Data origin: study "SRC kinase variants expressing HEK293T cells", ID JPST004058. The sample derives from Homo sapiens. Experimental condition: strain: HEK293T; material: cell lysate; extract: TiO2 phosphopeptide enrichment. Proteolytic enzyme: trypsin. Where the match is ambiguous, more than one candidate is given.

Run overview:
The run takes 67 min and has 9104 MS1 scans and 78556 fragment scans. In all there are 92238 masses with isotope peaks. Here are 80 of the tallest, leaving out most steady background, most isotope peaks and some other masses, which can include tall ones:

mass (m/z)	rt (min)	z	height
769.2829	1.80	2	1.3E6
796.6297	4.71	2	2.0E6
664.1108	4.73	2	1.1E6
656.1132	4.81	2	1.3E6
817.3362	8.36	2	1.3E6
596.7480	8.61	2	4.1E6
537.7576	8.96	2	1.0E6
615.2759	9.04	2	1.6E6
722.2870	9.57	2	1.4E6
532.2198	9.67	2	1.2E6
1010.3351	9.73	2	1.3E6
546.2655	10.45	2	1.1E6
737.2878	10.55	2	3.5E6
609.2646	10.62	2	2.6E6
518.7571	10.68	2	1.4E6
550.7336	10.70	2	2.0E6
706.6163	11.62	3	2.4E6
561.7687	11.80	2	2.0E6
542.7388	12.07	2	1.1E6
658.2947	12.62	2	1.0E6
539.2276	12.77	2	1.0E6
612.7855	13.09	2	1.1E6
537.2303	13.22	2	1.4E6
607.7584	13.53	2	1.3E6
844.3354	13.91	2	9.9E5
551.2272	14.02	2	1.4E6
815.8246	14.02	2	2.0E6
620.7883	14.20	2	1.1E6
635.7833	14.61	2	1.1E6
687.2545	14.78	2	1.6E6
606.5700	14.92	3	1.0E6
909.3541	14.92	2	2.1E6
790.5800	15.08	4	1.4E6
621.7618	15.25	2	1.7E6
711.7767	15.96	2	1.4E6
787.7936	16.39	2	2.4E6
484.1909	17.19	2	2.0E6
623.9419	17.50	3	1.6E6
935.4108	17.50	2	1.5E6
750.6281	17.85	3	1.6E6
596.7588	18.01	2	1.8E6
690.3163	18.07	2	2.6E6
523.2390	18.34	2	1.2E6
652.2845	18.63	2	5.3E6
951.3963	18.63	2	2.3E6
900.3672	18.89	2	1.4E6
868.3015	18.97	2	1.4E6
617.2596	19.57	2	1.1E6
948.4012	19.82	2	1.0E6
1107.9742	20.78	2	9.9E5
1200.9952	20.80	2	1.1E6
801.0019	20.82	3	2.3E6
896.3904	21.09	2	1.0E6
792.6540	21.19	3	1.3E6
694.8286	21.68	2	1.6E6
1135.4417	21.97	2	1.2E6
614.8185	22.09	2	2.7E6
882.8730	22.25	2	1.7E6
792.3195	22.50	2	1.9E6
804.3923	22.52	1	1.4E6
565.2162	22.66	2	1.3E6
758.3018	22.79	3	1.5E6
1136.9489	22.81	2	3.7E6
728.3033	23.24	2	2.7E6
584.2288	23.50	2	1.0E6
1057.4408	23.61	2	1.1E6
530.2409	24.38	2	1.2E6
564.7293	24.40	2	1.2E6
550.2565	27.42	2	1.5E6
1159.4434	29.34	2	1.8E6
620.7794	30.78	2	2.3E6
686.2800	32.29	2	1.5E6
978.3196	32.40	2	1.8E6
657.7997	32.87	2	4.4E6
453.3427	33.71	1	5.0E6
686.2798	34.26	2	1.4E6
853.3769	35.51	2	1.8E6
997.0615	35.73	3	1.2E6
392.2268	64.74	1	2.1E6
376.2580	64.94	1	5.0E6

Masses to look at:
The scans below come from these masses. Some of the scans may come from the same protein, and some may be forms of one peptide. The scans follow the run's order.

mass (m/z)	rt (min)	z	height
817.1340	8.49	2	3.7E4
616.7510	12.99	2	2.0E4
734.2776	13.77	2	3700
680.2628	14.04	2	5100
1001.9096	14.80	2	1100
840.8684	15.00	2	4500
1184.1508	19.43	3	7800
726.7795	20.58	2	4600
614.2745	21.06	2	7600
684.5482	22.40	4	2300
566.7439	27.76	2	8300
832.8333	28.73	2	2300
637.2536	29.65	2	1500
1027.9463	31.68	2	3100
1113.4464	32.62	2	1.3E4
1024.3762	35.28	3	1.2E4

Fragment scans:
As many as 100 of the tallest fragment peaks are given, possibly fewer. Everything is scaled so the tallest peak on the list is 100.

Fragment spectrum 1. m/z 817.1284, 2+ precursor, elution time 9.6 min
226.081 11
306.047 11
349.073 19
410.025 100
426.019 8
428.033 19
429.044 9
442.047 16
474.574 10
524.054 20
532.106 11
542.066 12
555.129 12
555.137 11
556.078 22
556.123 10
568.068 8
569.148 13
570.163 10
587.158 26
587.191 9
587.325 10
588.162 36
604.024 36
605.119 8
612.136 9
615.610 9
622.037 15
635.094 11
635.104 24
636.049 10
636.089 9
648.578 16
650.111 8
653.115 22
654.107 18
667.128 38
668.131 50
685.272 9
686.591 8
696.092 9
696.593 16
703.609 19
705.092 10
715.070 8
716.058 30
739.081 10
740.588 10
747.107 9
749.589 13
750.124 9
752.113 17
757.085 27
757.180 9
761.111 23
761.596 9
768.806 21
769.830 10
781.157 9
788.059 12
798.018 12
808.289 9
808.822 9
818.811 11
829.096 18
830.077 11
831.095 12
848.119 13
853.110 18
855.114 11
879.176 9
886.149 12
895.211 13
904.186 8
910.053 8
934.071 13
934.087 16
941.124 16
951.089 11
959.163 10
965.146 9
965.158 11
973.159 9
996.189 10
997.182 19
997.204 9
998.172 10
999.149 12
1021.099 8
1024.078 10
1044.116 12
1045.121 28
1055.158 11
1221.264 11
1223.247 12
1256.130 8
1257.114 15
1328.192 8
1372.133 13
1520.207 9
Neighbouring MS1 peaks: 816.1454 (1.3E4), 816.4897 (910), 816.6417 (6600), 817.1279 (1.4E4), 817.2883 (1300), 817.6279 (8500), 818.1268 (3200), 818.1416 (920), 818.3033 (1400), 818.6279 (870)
Labelled peaks: none made
Best hit: unknown

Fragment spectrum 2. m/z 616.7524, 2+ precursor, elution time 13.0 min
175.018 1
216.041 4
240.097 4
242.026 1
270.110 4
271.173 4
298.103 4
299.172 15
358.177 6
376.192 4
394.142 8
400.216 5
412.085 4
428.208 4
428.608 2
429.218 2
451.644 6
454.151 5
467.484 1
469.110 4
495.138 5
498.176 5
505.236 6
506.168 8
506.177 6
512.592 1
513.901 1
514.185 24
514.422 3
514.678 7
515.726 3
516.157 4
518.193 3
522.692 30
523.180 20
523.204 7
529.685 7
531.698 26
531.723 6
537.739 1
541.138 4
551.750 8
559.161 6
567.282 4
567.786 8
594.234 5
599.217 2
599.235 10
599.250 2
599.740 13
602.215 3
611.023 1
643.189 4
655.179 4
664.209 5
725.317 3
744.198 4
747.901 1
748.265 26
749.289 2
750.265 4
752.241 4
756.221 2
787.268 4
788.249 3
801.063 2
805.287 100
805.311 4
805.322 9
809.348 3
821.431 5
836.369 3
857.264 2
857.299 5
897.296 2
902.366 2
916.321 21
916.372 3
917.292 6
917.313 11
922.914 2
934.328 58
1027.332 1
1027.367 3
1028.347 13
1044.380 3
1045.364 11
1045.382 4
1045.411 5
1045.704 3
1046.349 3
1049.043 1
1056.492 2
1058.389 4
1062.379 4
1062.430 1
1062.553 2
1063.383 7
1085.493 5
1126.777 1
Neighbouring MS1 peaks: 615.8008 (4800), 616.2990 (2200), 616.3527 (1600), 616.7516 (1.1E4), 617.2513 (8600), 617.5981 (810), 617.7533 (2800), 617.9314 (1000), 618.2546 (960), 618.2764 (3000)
Labelled peaks: imm(Y(ph)) at 216.041; a3 at 271.173; b3 at 299.172; y3 at 376.192; y6-H2O++ at 394.142; a4 at 400.216; b4 at 428.208; y4 at 505.236; y8-H2O++ at 522.692; y8-NH3++ at 523.180; y8++ at 531.698; y5 at 748.265; y6-H2O at 787.268; y6 at 805.287; b7 at 857.299; y7-H2O at 916.321; y7-NH3 at 917.313; y7 at 934.328; y8-H2O at 1044.380; y8-NH3 at 1045.364; b9 at 1058.389; y8 at 1062.379
Best hit: GLQEGY(+79.97)ENSR
Confidence in the match: high
Source protein: (E3-independent) E2 ubiquitin-conjugating enzyme (UBE2O, Q9C0C9)

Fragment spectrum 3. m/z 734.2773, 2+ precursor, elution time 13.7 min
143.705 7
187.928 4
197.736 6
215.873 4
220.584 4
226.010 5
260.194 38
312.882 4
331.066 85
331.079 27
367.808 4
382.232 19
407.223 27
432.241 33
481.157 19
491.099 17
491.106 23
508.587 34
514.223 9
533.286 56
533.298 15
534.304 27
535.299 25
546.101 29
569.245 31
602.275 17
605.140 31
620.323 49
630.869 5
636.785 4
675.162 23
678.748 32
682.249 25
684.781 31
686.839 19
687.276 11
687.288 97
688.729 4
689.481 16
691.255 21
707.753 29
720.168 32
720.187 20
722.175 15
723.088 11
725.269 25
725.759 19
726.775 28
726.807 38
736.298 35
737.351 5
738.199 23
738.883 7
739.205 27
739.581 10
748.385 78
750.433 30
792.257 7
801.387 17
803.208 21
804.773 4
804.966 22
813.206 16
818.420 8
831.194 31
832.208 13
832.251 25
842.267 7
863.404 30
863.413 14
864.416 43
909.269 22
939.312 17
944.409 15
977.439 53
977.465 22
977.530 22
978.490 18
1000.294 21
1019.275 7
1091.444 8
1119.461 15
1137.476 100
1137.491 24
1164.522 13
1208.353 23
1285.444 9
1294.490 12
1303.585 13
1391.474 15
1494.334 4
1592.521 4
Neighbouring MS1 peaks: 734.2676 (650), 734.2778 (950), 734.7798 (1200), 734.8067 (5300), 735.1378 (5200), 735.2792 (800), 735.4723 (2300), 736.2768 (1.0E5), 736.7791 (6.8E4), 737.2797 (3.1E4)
Labelled peaks: y2 at 260.194; b2 at 331.066; y4 at 432.241; b3 at 491.099; y5 at 533.298; y10++ at 569.245; b4 at 605.140; y6 at 620.323; y11-NH3++ at 682.249; b5 at 720.168; precursor-H2O++ at 725.269; precursor-NH3++ at 725.759; y7 at 748.385; b6-NH3 at 831.194; y8 at 863.413; y9 at 977.465; b8-NH3 at 1019.275; y10-H2O at 1119.461; y10 at 1137.491; b10 at 1208.353
Best hit: SY(+79.97)C(+57.02)NDQSTGDIK
Confidence in the match: high
Source protein: Hypoxanthine-guanine phosphoribosyltransferase (HPRT1, P00492)

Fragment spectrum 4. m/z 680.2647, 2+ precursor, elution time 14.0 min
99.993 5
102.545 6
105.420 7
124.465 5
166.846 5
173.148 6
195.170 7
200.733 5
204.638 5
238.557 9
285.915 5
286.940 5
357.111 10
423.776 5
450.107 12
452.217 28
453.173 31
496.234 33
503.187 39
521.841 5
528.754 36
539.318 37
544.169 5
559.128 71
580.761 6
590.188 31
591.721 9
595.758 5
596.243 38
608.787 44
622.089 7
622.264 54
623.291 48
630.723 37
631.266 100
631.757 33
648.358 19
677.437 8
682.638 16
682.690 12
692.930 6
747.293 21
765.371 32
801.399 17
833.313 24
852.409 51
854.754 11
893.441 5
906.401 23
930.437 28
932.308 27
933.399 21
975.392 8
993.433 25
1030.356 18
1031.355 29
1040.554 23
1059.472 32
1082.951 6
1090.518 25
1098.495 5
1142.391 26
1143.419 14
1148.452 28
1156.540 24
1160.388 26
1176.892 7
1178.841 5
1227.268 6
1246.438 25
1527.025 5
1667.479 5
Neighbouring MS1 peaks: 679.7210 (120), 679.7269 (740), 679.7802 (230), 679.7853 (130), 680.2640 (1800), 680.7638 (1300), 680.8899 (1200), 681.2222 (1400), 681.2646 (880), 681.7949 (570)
Labelled peaks: b5-H2O at 539.318; y4 at 559.128; y5-H3PO4 at 590.188; precursor-H3PO4++ at 631.266; b7 at 801.399; y7-H3PO4 at 833.313; b8 at 930.437; y8 at 1030.356; b9 at 1059.472; y9-NH3 at 1142.391; y10-H3PO4 at 1148.452; y10 at 1246.438
Best hit: ISEVKDEEEDS(+79.97)
Confidence in the match: high
Source protein: Endosome-associated-trafficking regulator 1 (ENTR1, Q96C92)

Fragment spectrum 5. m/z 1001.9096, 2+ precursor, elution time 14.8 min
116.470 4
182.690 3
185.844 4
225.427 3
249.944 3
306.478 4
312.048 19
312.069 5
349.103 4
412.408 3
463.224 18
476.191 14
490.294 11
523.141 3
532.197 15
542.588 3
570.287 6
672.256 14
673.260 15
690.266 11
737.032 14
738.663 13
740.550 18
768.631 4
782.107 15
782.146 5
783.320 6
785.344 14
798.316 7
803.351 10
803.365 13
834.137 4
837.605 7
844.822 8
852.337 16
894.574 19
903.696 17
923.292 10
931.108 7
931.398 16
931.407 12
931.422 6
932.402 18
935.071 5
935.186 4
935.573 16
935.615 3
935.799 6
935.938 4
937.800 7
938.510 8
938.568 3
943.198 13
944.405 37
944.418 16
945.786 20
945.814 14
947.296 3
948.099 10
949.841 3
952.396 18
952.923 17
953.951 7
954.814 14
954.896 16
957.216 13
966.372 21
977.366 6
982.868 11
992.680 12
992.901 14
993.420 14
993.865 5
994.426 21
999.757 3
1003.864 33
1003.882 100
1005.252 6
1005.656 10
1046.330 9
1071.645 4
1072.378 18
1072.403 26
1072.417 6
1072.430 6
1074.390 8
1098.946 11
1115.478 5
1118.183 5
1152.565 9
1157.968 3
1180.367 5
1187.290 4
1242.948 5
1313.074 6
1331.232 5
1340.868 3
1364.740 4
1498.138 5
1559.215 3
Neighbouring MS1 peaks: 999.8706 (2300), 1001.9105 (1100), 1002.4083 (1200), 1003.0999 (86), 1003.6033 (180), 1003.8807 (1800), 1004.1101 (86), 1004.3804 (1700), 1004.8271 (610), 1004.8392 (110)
Labelled peaks: y4 at 463.224; b7 at 532.197; b9-H2O at 672.256; b9 at 690.266; b10-H2O at 785.344; b10 at 803.351; b11 at 931.407; precursor-H3PO4++ at 952.923; precursor-H2O++ at 992.901; y11 at 1072.403
Best hit: DGSGGASGTLQPSSGGGS(+79.97)SNSR
Confidence in the match: low
Close rivals: DGSGGASGTLQPSS(+79.97)GGGSSNSR, very low; DGSGGASGTLQPS(+79.97)SGGGSSNSR, very low
Source protein: Cyclin-dependent kinase 12 (CDK12, Q9NYV4), if the peptide is right

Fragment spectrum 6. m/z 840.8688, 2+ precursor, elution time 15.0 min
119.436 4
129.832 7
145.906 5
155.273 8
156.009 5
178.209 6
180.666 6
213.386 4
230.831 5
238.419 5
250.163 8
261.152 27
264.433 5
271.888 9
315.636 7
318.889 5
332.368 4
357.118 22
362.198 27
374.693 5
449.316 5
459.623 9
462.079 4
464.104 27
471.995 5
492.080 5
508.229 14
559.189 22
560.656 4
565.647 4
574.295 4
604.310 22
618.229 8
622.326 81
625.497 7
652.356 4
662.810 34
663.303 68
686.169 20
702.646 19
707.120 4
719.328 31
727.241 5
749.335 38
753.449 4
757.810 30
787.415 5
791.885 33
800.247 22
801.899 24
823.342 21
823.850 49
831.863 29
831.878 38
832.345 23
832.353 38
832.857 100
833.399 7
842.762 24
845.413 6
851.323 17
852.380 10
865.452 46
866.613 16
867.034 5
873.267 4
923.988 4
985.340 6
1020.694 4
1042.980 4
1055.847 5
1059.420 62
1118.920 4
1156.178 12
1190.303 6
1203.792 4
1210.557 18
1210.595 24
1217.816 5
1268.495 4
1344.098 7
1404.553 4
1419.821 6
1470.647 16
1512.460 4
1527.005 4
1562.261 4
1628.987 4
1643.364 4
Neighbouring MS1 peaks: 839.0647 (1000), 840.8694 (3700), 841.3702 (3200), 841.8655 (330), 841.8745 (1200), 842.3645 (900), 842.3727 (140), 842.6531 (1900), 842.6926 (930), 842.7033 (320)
Labelled peaks: y2 at 261.152; b2 at 357.118; y3 at 362.198; y5-H2O at 604.310; y5 at 622.326; y11++ at 662.810; precursor-H3PO4++ at 791.885; precursor-H2O++ at 831.863; precursor-NH3++ at 832.353; y7 at 865.452; b8 at 1059.420; y10 at 1210.557
Best hit: LY(+79.97)NSEESRPYTNK
Confidence in the match: high
Source protein: Cyclin-dependent kinase 12 (CDK12, Q9NYV4)

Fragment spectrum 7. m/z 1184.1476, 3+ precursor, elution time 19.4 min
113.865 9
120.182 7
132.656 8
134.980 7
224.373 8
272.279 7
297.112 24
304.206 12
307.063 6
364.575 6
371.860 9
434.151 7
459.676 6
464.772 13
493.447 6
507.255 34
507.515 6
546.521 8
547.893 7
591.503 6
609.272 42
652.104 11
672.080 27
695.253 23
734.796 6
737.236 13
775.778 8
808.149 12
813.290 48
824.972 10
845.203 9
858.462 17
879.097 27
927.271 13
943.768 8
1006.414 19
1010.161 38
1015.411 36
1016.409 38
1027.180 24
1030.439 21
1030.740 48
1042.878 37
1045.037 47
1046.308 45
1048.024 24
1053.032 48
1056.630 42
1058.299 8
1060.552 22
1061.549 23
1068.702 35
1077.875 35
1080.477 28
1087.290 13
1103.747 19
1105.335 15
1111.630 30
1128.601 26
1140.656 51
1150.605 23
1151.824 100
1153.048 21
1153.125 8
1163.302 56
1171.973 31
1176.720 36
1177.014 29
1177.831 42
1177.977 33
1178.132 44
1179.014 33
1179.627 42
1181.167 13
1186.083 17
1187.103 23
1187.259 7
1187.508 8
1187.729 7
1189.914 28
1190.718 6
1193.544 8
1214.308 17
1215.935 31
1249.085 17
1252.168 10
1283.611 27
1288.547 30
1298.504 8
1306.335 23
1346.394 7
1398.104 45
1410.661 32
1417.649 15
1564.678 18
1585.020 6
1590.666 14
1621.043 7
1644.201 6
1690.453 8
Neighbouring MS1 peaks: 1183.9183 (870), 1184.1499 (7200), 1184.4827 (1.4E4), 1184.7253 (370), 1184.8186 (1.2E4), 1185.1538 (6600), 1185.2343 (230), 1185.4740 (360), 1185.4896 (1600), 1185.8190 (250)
Labelled peaks: none made
Best hit: unknown

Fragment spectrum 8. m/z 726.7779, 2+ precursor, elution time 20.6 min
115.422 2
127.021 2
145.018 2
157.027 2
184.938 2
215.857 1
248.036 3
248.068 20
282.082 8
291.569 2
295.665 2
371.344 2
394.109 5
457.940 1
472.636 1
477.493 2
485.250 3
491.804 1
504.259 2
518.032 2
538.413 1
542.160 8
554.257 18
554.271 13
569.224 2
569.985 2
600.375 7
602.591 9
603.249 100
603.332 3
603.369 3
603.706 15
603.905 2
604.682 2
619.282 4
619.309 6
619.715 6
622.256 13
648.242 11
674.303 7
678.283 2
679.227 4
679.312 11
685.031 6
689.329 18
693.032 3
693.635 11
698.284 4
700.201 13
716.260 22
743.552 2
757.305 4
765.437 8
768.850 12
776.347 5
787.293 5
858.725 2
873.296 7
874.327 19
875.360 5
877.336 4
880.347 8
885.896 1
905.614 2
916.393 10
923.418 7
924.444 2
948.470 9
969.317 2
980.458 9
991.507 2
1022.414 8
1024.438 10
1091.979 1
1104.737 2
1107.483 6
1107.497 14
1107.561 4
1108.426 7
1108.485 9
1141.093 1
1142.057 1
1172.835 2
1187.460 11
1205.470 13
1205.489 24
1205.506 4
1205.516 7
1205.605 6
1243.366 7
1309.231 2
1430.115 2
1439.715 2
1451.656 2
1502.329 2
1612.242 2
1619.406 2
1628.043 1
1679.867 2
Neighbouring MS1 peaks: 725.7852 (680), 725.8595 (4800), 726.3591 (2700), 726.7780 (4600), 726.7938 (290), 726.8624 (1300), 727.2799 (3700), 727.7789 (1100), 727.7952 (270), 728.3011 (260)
Labelled peaks: b2 at 248.068; y11-H3PO4++ at 554.257; y11++ at 603.249; b6-H2O at 648.242; y7-H3PO4 at 689.329; y6 at 716.260; y8-H3PO4 at 776.347; y7 at 787.293; y8 at 874.327; y9-H3PO4 at 923.418; y11-H3PO4 at 1107.497; y10 at 1108.426; y11-H2O at 1187.460; y11 at 1205.489
Best hit: SC(+57.02)PSFSASS(+79.97)EGTR
Confidence in the match: very low
Close rivals: SC(+57.02)PSFSASSEGT(+79.97)R, very low; SC(+57.02)PSFSAS(+79.97)SEGTR, very low
Source protein: Deoxycytidine kinase (DCK, P27707)

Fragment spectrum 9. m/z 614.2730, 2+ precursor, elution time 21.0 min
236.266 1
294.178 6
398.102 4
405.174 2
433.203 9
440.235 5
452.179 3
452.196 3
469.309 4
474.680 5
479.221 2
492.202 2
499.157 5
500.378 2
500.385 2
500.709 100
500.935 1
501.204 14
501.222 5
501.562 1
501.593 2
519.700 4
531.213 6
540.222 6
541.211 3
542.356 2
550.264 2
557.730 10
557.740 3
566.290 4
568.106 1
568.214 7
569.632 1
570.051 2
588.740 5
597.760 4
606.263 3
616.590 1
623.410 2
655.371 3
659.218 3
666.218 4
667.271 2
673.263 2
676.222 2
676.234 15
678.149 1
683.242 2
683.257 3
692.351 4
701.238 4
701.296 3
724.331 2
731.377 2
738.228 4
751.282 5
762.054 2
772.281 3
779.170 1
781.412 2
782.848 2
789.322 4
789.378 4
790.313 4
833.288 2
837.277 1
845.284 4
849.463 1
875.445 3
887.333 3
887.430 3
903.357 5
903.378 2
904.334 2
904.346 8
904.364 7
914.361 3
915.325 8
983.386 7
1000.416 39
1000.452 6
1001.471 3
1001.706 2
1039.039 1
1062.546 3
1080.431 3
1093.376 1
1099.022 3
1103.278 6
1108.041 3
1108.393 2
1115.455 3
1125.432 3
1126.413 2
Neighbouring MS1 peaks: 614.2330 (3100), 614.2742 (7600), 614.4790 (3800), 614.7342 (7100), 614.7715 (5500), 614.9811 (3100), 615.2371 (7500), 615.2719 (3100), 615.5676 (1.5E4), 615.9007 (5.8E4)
Labelled peaks: y4 at 433.203; y7++ at 452.179; y8-NH3++ at 492.202; y8++ at 500.709; y9++ at 557.730; int. PNLY(+79.97) at 568.214; y5 at 676.234; int. PNLY(+79.97)D at 683.242; y6-NH3 at 772.281; y6 at 789.322; y7 at 903.357; y8-NH3 at 983.386; y8 at 1000.416
Best hit: LNPNLY(+79.97)DNGK
Confidence in the match: high
Source protein: (E3-independent) E2 ubiquitin-conjugating enzyme (UBE2O, Q9C0C9)

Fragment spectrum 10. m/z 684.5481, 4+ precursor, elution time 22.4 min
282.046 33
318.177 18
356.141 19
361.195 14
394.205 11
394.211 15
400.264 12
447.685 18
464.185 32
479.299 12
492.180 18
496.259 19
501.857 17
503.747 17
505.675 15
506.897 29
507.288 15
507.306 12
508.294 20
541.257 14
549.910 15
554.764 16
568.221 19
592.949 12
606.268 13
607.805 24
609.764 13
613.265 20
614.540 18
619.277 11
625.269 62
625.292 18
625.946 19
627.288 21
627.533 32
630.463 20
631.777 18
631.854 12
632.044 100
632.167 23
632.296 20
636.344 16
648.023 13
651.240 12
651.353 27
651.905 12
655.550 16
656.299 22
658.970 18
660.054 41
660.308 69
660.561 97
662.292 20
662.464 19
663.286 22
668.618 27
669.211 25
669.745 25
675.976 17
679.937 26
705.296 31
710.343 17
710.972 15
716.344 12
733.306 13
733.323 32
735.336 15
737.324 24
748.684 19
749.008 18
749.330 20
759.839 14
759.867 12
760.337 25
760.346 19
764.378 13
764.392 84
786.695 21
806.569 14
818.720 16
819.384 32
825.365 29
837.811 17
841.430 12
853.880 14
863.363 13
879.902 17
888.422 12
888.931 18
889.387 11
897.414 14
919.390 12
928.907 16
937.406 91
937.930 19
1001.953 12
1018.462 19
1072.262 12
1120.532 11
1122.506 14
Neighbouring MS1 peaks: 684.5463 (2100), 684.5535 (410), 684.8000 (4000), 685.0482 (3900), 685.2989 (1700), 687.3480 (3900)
Labelled peaks: b3 at 282.046; b5-H3PO4 at 394.211; y3 at 400.264; y7-H2O++ at 447.685; b5 at 492.180; y12+++ at 506.897; b6-H3PO4 at 507.288; y13+++ at 549.910; y15+++ at 625.269; precursor-H3PO4++++ at 660.054; precursor-H3PO4++++ iso1 at 660.308; precursor-H3PO4++++ iso2 at 660.561; y17+++ at 710.972; b7 at 733.323; y18+++ at 748.684; y12++ at 759.839; y12++ iso1 at 760.337; y12++ iso1 at 760.346; b8-H3PO4 at 764.392; y20+++ at 818.720; y15-H3PO4++ at 888.422; y15-H3PO4++ iso1 at 888.931; y15-NH3++ at 928.907; y15++ at 937.406; y18++ at 1122.506
Best hit: GGS(+79.97)PIIQEPEEPSEHREESS(+79.97)PRK
Confidence in the match: medium
Close rivals: GGS(+79.97)PIIQEPEEPS(+79.97)EHREESSPRK, very low; GGS(+79.97)PIIQEPEEPSEHREES(+79.97)SPRK, very low
Source protein: Ankyrin-2 (ANK2, Q01484)

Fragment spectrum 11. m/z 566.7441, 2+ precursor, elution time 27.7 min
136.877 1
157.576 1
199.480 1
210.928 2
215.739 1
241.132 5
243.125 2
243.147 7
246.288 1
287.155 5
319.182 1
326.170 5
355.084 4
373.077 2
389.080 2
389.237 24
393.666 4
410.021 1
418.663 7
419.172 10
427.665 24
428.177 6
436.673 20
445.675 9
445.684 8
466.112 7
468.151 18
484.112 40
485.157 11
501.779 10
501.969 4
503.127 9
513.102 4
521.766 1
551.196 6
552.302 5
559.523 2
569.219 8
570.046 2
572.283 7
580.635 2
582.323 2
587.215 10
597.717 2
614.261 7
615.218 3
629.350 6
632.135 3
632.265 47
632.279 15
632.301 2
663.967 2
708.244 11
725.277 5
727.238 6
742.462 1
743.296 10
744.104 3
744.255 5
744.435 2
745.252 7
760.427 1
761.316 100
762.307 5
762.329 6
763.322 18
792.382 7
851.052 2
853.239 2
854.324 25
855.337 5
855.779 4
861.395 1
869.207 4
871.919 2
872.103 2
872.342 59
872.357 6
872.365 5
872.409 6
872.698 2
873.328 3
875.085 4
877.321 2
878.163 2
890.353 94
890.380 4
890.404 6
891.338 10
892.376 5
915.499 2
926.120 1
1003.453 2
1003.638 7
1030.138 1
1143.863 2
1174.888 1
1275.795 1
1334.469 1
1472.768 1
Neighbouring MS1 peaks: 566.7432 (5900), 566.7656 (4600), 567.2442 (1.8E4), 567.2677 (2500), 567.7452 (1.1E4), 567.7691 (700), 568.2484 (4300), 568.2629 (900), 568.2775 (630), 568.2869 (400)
Labelled peaks: y3 at 389.237; y6-H2O++ at 436.673; y6++ at 445.684; y4-H2O at 614.261; y4 at 632.265; y5-H2O at 743.296; b5 at 744.255; y5 at 761.316; y6-H2O at 872.342; y6-NH3 at 873.328; y6 at 890.353; y7 at 1003.453
Best hit: ELEEY(+79.97)LEK
Confidence in the match: high
Source protein: Cleavage and polyadenylation specificity factor subunit 2 (CPSF2, Q9P2I0)

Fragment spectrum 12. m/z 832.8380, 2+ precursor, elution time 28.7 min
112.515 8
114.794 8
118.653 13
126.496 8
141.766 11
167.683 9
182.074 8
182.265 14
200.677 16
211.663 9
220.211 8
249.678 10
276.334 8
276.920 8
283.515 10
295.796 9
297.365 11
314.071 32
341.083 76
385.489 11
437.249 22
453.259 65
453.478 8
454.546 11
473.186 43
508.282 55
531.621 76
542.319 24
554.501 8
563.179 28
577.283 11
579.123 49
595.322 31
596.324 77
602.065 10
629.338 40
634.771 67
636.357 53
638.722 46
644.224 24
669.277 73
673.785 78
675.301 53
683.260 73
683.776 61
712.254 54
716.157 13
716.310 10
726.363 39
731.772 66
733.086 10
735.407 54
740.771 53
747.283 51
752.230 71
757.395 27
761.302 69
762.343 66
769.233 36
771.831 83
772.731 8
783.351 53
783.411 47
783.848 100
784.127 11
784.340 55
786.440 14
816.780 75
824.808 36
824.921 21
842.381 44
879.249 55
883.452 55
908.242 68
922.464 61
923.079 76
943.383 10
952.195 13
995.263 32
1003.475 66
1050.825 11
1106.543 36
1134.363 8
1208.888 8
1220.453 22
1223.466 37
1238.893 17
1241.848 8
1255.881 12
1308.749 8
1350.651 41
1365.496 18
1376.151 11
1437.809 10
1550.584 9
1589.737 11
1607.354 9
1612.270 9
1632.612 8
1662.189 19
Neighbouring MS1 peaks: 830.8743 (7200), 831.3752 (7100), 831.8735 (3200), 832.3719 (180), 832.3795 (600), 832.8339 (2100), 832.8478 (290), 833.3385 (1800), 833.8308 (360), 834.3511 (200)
Labelled peaks: y3 at 437.249; y4 at 508.282; y5 at 595.322; y11++ at 683.260; y6 at 726.363; y12-H2O++ at 731.772; y12++ at 740.771; precursor-H3PO4++ at 783.848; y10-NH3 at 1220.453; y11 at 1365.496
Best hit: ALDQS(+79.97)DNDMSAVYR
Confidence in the match: fairly high
Source protein: Cytokine-like nuclear factor N-PAC (GLYR1, Q49A26)

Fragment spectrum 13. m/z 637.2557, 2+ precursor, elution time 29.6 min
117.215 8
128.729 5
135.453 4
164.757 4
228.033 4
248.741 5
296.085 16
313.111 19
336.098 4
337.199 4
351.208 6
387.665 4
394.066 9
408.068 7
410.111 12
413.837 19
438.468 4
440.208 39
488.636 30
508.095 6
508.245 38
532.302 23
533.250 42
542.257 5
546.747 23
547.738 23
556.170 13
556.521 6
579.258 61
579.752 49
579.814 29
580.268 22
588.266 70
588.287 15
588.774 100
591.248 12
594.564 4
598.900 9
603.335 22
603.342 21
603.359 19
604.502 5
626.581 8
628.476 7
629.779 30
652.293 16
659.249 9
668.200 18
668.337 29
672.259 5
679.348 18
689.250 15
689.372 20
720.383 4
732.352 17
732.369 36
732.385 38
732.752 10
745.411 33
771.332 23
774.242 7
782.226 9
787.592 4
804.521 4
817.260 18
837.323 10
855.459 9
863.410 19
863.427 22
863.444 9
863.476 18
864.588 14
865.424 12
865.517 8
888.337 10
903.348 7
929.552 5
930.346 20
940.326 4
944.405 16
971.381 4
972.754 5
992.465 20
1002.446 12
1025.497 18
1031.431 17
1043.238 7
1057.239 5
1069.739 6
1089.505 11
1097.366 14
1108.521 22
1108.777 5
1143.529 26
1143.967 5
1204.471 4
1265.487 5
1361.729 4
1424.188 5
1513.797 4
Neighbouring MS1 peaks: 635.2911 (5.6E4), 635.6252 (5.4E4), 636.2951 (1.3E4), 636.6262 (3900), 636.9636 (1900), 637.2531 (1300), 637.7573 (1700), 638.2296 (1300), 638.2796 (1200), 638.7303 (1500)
Labelled peaks: b3-H3PO4 at 313.111; b3-NH3 at 394.066; precursor-H3PO4++ at 588.266; y5 at 603.335; y6 at 732.385; b7-H3PO4 at 817.260; y7 at 863.410; b8-H3PO4 at 930.346; y8 at 992.465
Best hit: S(+79.97)NEMEEDLVK
Confidence in the match: fairly high
Source protein: Kinesin-like protein KIF20B (KIF20B, Q96Q89)

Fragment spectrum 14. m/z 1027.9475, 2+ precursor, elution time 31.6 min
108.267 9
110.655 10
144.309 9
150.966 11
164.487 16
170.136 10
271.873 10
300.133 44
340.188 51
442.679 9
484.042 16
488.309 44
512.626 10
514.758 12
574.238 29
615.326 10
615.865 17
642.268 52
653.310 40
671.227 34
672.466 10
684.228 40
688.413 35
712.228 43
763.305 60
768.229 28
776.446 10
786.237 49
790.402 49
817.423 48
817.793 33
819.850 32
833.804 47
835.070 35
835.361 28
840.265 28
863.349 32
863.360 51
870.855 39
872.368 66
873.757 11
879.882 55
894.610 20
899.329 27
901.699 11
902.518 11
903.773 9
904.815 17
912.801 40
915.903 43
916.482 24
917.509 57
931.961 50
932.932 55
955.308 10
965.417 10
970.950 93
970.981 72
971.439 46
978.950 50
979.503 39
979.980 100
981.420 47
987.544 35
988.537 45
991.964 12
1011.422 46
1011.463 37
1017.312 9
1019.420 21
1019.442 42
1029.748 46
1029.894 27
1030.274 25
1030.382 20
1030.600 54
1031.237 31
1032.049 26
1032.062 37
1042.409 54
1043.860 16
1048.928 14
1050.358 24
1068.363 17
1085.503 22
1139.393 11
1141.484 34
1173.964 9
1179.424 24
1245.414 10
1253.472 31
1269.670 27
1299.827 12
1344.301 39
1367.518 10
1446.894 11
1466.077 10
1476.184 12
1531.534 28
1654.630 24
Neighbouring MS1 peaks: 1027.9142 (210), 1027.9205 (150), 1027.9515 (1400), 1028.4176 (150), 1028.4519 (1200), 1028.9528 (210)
Labelled peaks: y4 at 488.309; b8-H2O at 768.229; b8 at 786.237; y7 at 817.423; y8 at 916.482; precursor-H3PO4++ at 978.950; y9 at 987.544; precursor-NH3++ at 1019.442; b11-H2O at 1050.358; b11 at 1068.363; b12 at 1139.393; y12 at 1269.670; b14 at 1367.518
Best hit: NGTSGSDS(+79.97)PGQAVEAEEIVK
Confidence in the match: very low
Close rivals: NGTS(+79.97)GSDSPGQAVEAEEIVK, very low; NGT(+79.97)SGSDSPGQAVEAEEIVK, very low; NGTSGS(+79.97)DSPGQAVEAEEIVK, very low
Source protein: CTD small phosphatase-like protein 2 (CTDSPL2, Q05D32)

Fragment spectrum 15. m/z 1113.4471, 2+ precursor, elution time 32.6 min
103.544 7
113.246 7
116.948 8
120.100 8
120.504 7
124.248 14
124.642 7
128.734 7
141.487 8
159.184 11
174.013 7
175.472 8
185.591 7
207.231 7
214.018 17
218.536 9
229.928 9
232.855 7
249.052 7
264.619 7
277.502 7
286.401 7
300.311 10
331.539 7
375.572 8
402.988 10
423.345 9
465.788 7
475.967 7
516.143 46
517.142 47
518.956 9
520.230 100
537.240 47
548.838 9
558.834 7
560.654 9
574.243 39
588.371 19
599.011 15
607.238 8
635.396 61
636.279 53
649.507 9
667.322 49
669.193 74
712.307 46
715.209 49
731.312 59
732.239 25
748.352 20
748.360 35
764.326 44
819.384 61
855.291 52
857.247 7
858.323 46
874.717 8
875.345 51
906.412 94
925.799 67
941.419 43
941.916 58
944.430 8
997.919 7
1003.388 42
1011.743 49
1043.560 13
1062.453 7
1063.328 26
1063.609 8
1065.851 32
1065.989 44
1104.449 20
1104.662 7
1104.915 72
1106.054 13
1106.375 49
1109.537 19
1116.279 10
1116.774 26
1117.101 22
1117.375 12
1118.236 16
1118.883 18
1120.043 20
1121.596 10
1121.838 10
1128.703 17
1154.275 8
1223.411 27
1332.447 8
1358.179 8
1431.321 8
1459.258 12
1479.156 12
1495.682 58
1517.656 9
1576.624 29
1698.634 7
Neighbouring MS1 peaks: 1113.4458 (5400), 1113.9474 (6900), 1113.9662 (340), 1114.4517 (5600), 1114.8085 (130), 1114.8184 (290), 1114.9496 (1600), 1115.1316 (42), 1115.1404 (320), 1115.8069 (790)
Labelled peaks: b4 at 516.143; y4 at 520.230; b6-NH3 at 715.209; y6-NH3 at 731.312; y6 at 748.352; y7 at 819.384; y8 at 906.412; y18++ at 941.419; y18++ iso1 at 941.916; precursor-H2O++ at 1104.449; precursor-NH3++ at 1104.915
Best hit: TY(+79.97)GNTDGPETGFSAIDTDER
Confidence in the match: medium
Close rivals: TYGNTDGPET(+79.97)GFSAIDTDER, very low; T(+79.97)YGNTDGPETGFSAIDTDER, very low
Source protein: Cyclin-dependent kinase 12 (CDK12, Q9NYV4)

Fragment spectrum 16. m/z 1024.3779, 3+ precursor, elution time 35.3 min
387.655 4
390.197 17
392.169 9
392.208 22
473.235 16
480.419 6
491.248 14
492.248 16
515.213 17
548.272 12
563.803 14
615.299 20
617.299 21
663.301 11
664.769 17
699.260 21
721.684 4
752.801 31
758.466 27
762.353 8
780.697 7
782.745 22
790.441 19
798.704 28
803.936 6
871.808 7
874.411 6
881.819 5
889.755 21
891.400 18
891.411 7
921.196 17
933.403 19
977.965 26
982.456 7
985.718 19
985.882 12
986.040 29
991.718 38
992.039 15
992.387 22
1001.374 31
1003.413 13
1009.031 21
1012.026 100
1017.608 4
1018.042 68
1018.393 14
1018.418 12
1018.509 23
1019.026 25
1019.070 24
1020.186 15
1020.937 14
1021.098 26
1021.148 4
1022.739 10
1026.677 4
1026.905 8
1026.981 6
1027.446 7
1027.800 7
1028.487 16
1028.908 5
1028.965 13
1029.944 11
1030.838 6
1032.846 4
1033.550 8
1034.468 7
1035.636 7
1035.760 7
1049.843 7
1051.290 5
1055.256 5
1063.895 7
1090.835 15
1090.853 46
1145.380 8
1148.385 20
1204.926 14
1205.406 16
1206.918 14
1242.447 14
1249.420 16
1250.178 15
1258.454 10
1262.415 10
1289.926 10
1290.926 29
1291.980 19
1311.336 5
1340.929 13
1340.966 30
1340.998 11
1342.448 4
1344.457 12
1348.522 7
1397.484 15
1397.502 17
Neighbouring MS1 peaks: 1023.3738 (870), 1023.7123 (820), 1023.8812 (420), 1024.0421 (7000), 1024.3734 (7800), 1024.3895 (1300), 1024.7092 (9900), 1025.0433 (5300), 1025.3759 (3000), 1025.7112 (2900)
Labelled peaks: y6 at 699.260; y25+++ at 986.040; precursor-H3PO4+++ at 991.718; precursor-H2O+++ at 1018.393; b21-NH3++ at 1206.918; y11 at 1344.457
Best hit: DPFFGGMTRDEDDDEEEEEEGGS(+79.97)WGR
Confidence in the match: very low
Close rivals: EFIC(+57.02)NGVDNC(+57.02)HDNNT(+79.97)S(+79.97)DEKNC(+57.02)PDR at M+1, very low

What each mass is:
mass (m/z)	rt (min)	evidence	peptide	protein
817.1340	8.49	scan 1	unknown	-
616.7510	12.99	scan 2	GLQEGY(+79.97)ENSR	UBE2O
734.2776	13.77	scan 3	SY(+79.97)C(+57.02)NDQSTGDIK	HPRT1
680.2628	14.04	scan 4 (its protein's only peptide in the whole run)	ISEVKDEEEDS(+79.97)	ENTR1 (rests on one peptide)
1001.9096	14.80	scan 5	DGSGGASGTLQPSSGGGS(+79.97)SNSR (only a guess)	CDK12, if the peptide is right
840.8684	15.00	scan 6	LY(+79.97)NSEESRPYTNK	CDK12
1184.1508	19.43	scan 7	unknown	-
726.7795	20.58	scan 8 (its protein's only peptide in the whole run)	SC(+57.02)PSFSASS(+79.97)EGTR (site uncertain)	DCK (rests on one peptide)
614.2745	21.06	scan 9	LNPNLY(+79.97)DNGK	UBE2O
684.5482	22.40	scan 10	GGS(+79.97)PIIQEPEEPSEHREESS(+79.97)PRK (site uncertain)	ANK2
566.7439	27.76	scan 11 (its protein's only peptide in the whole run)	ELEEY(+79.97)LEK	CPSF2 (rests on one peptide)
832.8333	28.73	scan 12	ALDQS(+79.97)DNDMSAVYR	GLYR1
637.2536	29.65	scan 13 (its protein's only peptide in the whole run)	S(+79.97)NEMEEDLVK	KIF20B (rests on one peptide)
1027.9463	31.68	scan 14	NGTSGSDS(+79.97)PGQAVEAEEIVK (site uncertain)	CTDSPL2
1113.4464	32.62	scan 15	TY(+79.97)GNTDGPETGFSAIDTDER (site uncertain)	CDK12
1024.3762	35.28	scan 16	DPFFGGMTRDEDDDEEEEEEGGS(+79.97)WGR (only a guess)	-

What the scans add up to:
- Scans 2 and 9: 2 peptides of (E3-independent) E2 ubiquitin-conjugating enzyme (UBE2O, Q9C0C9). These scans cover residues 1029-1038 and 1089-1098 of its 1292 residues.
- Scans 6 and 15: 2 peptides of Cyclin-dependent kinase 12 (CDK12, Q9NYV4). These scans cover residues 883-895 and 1337-1356 of its 1490 residues. Scan 5 may belong here too.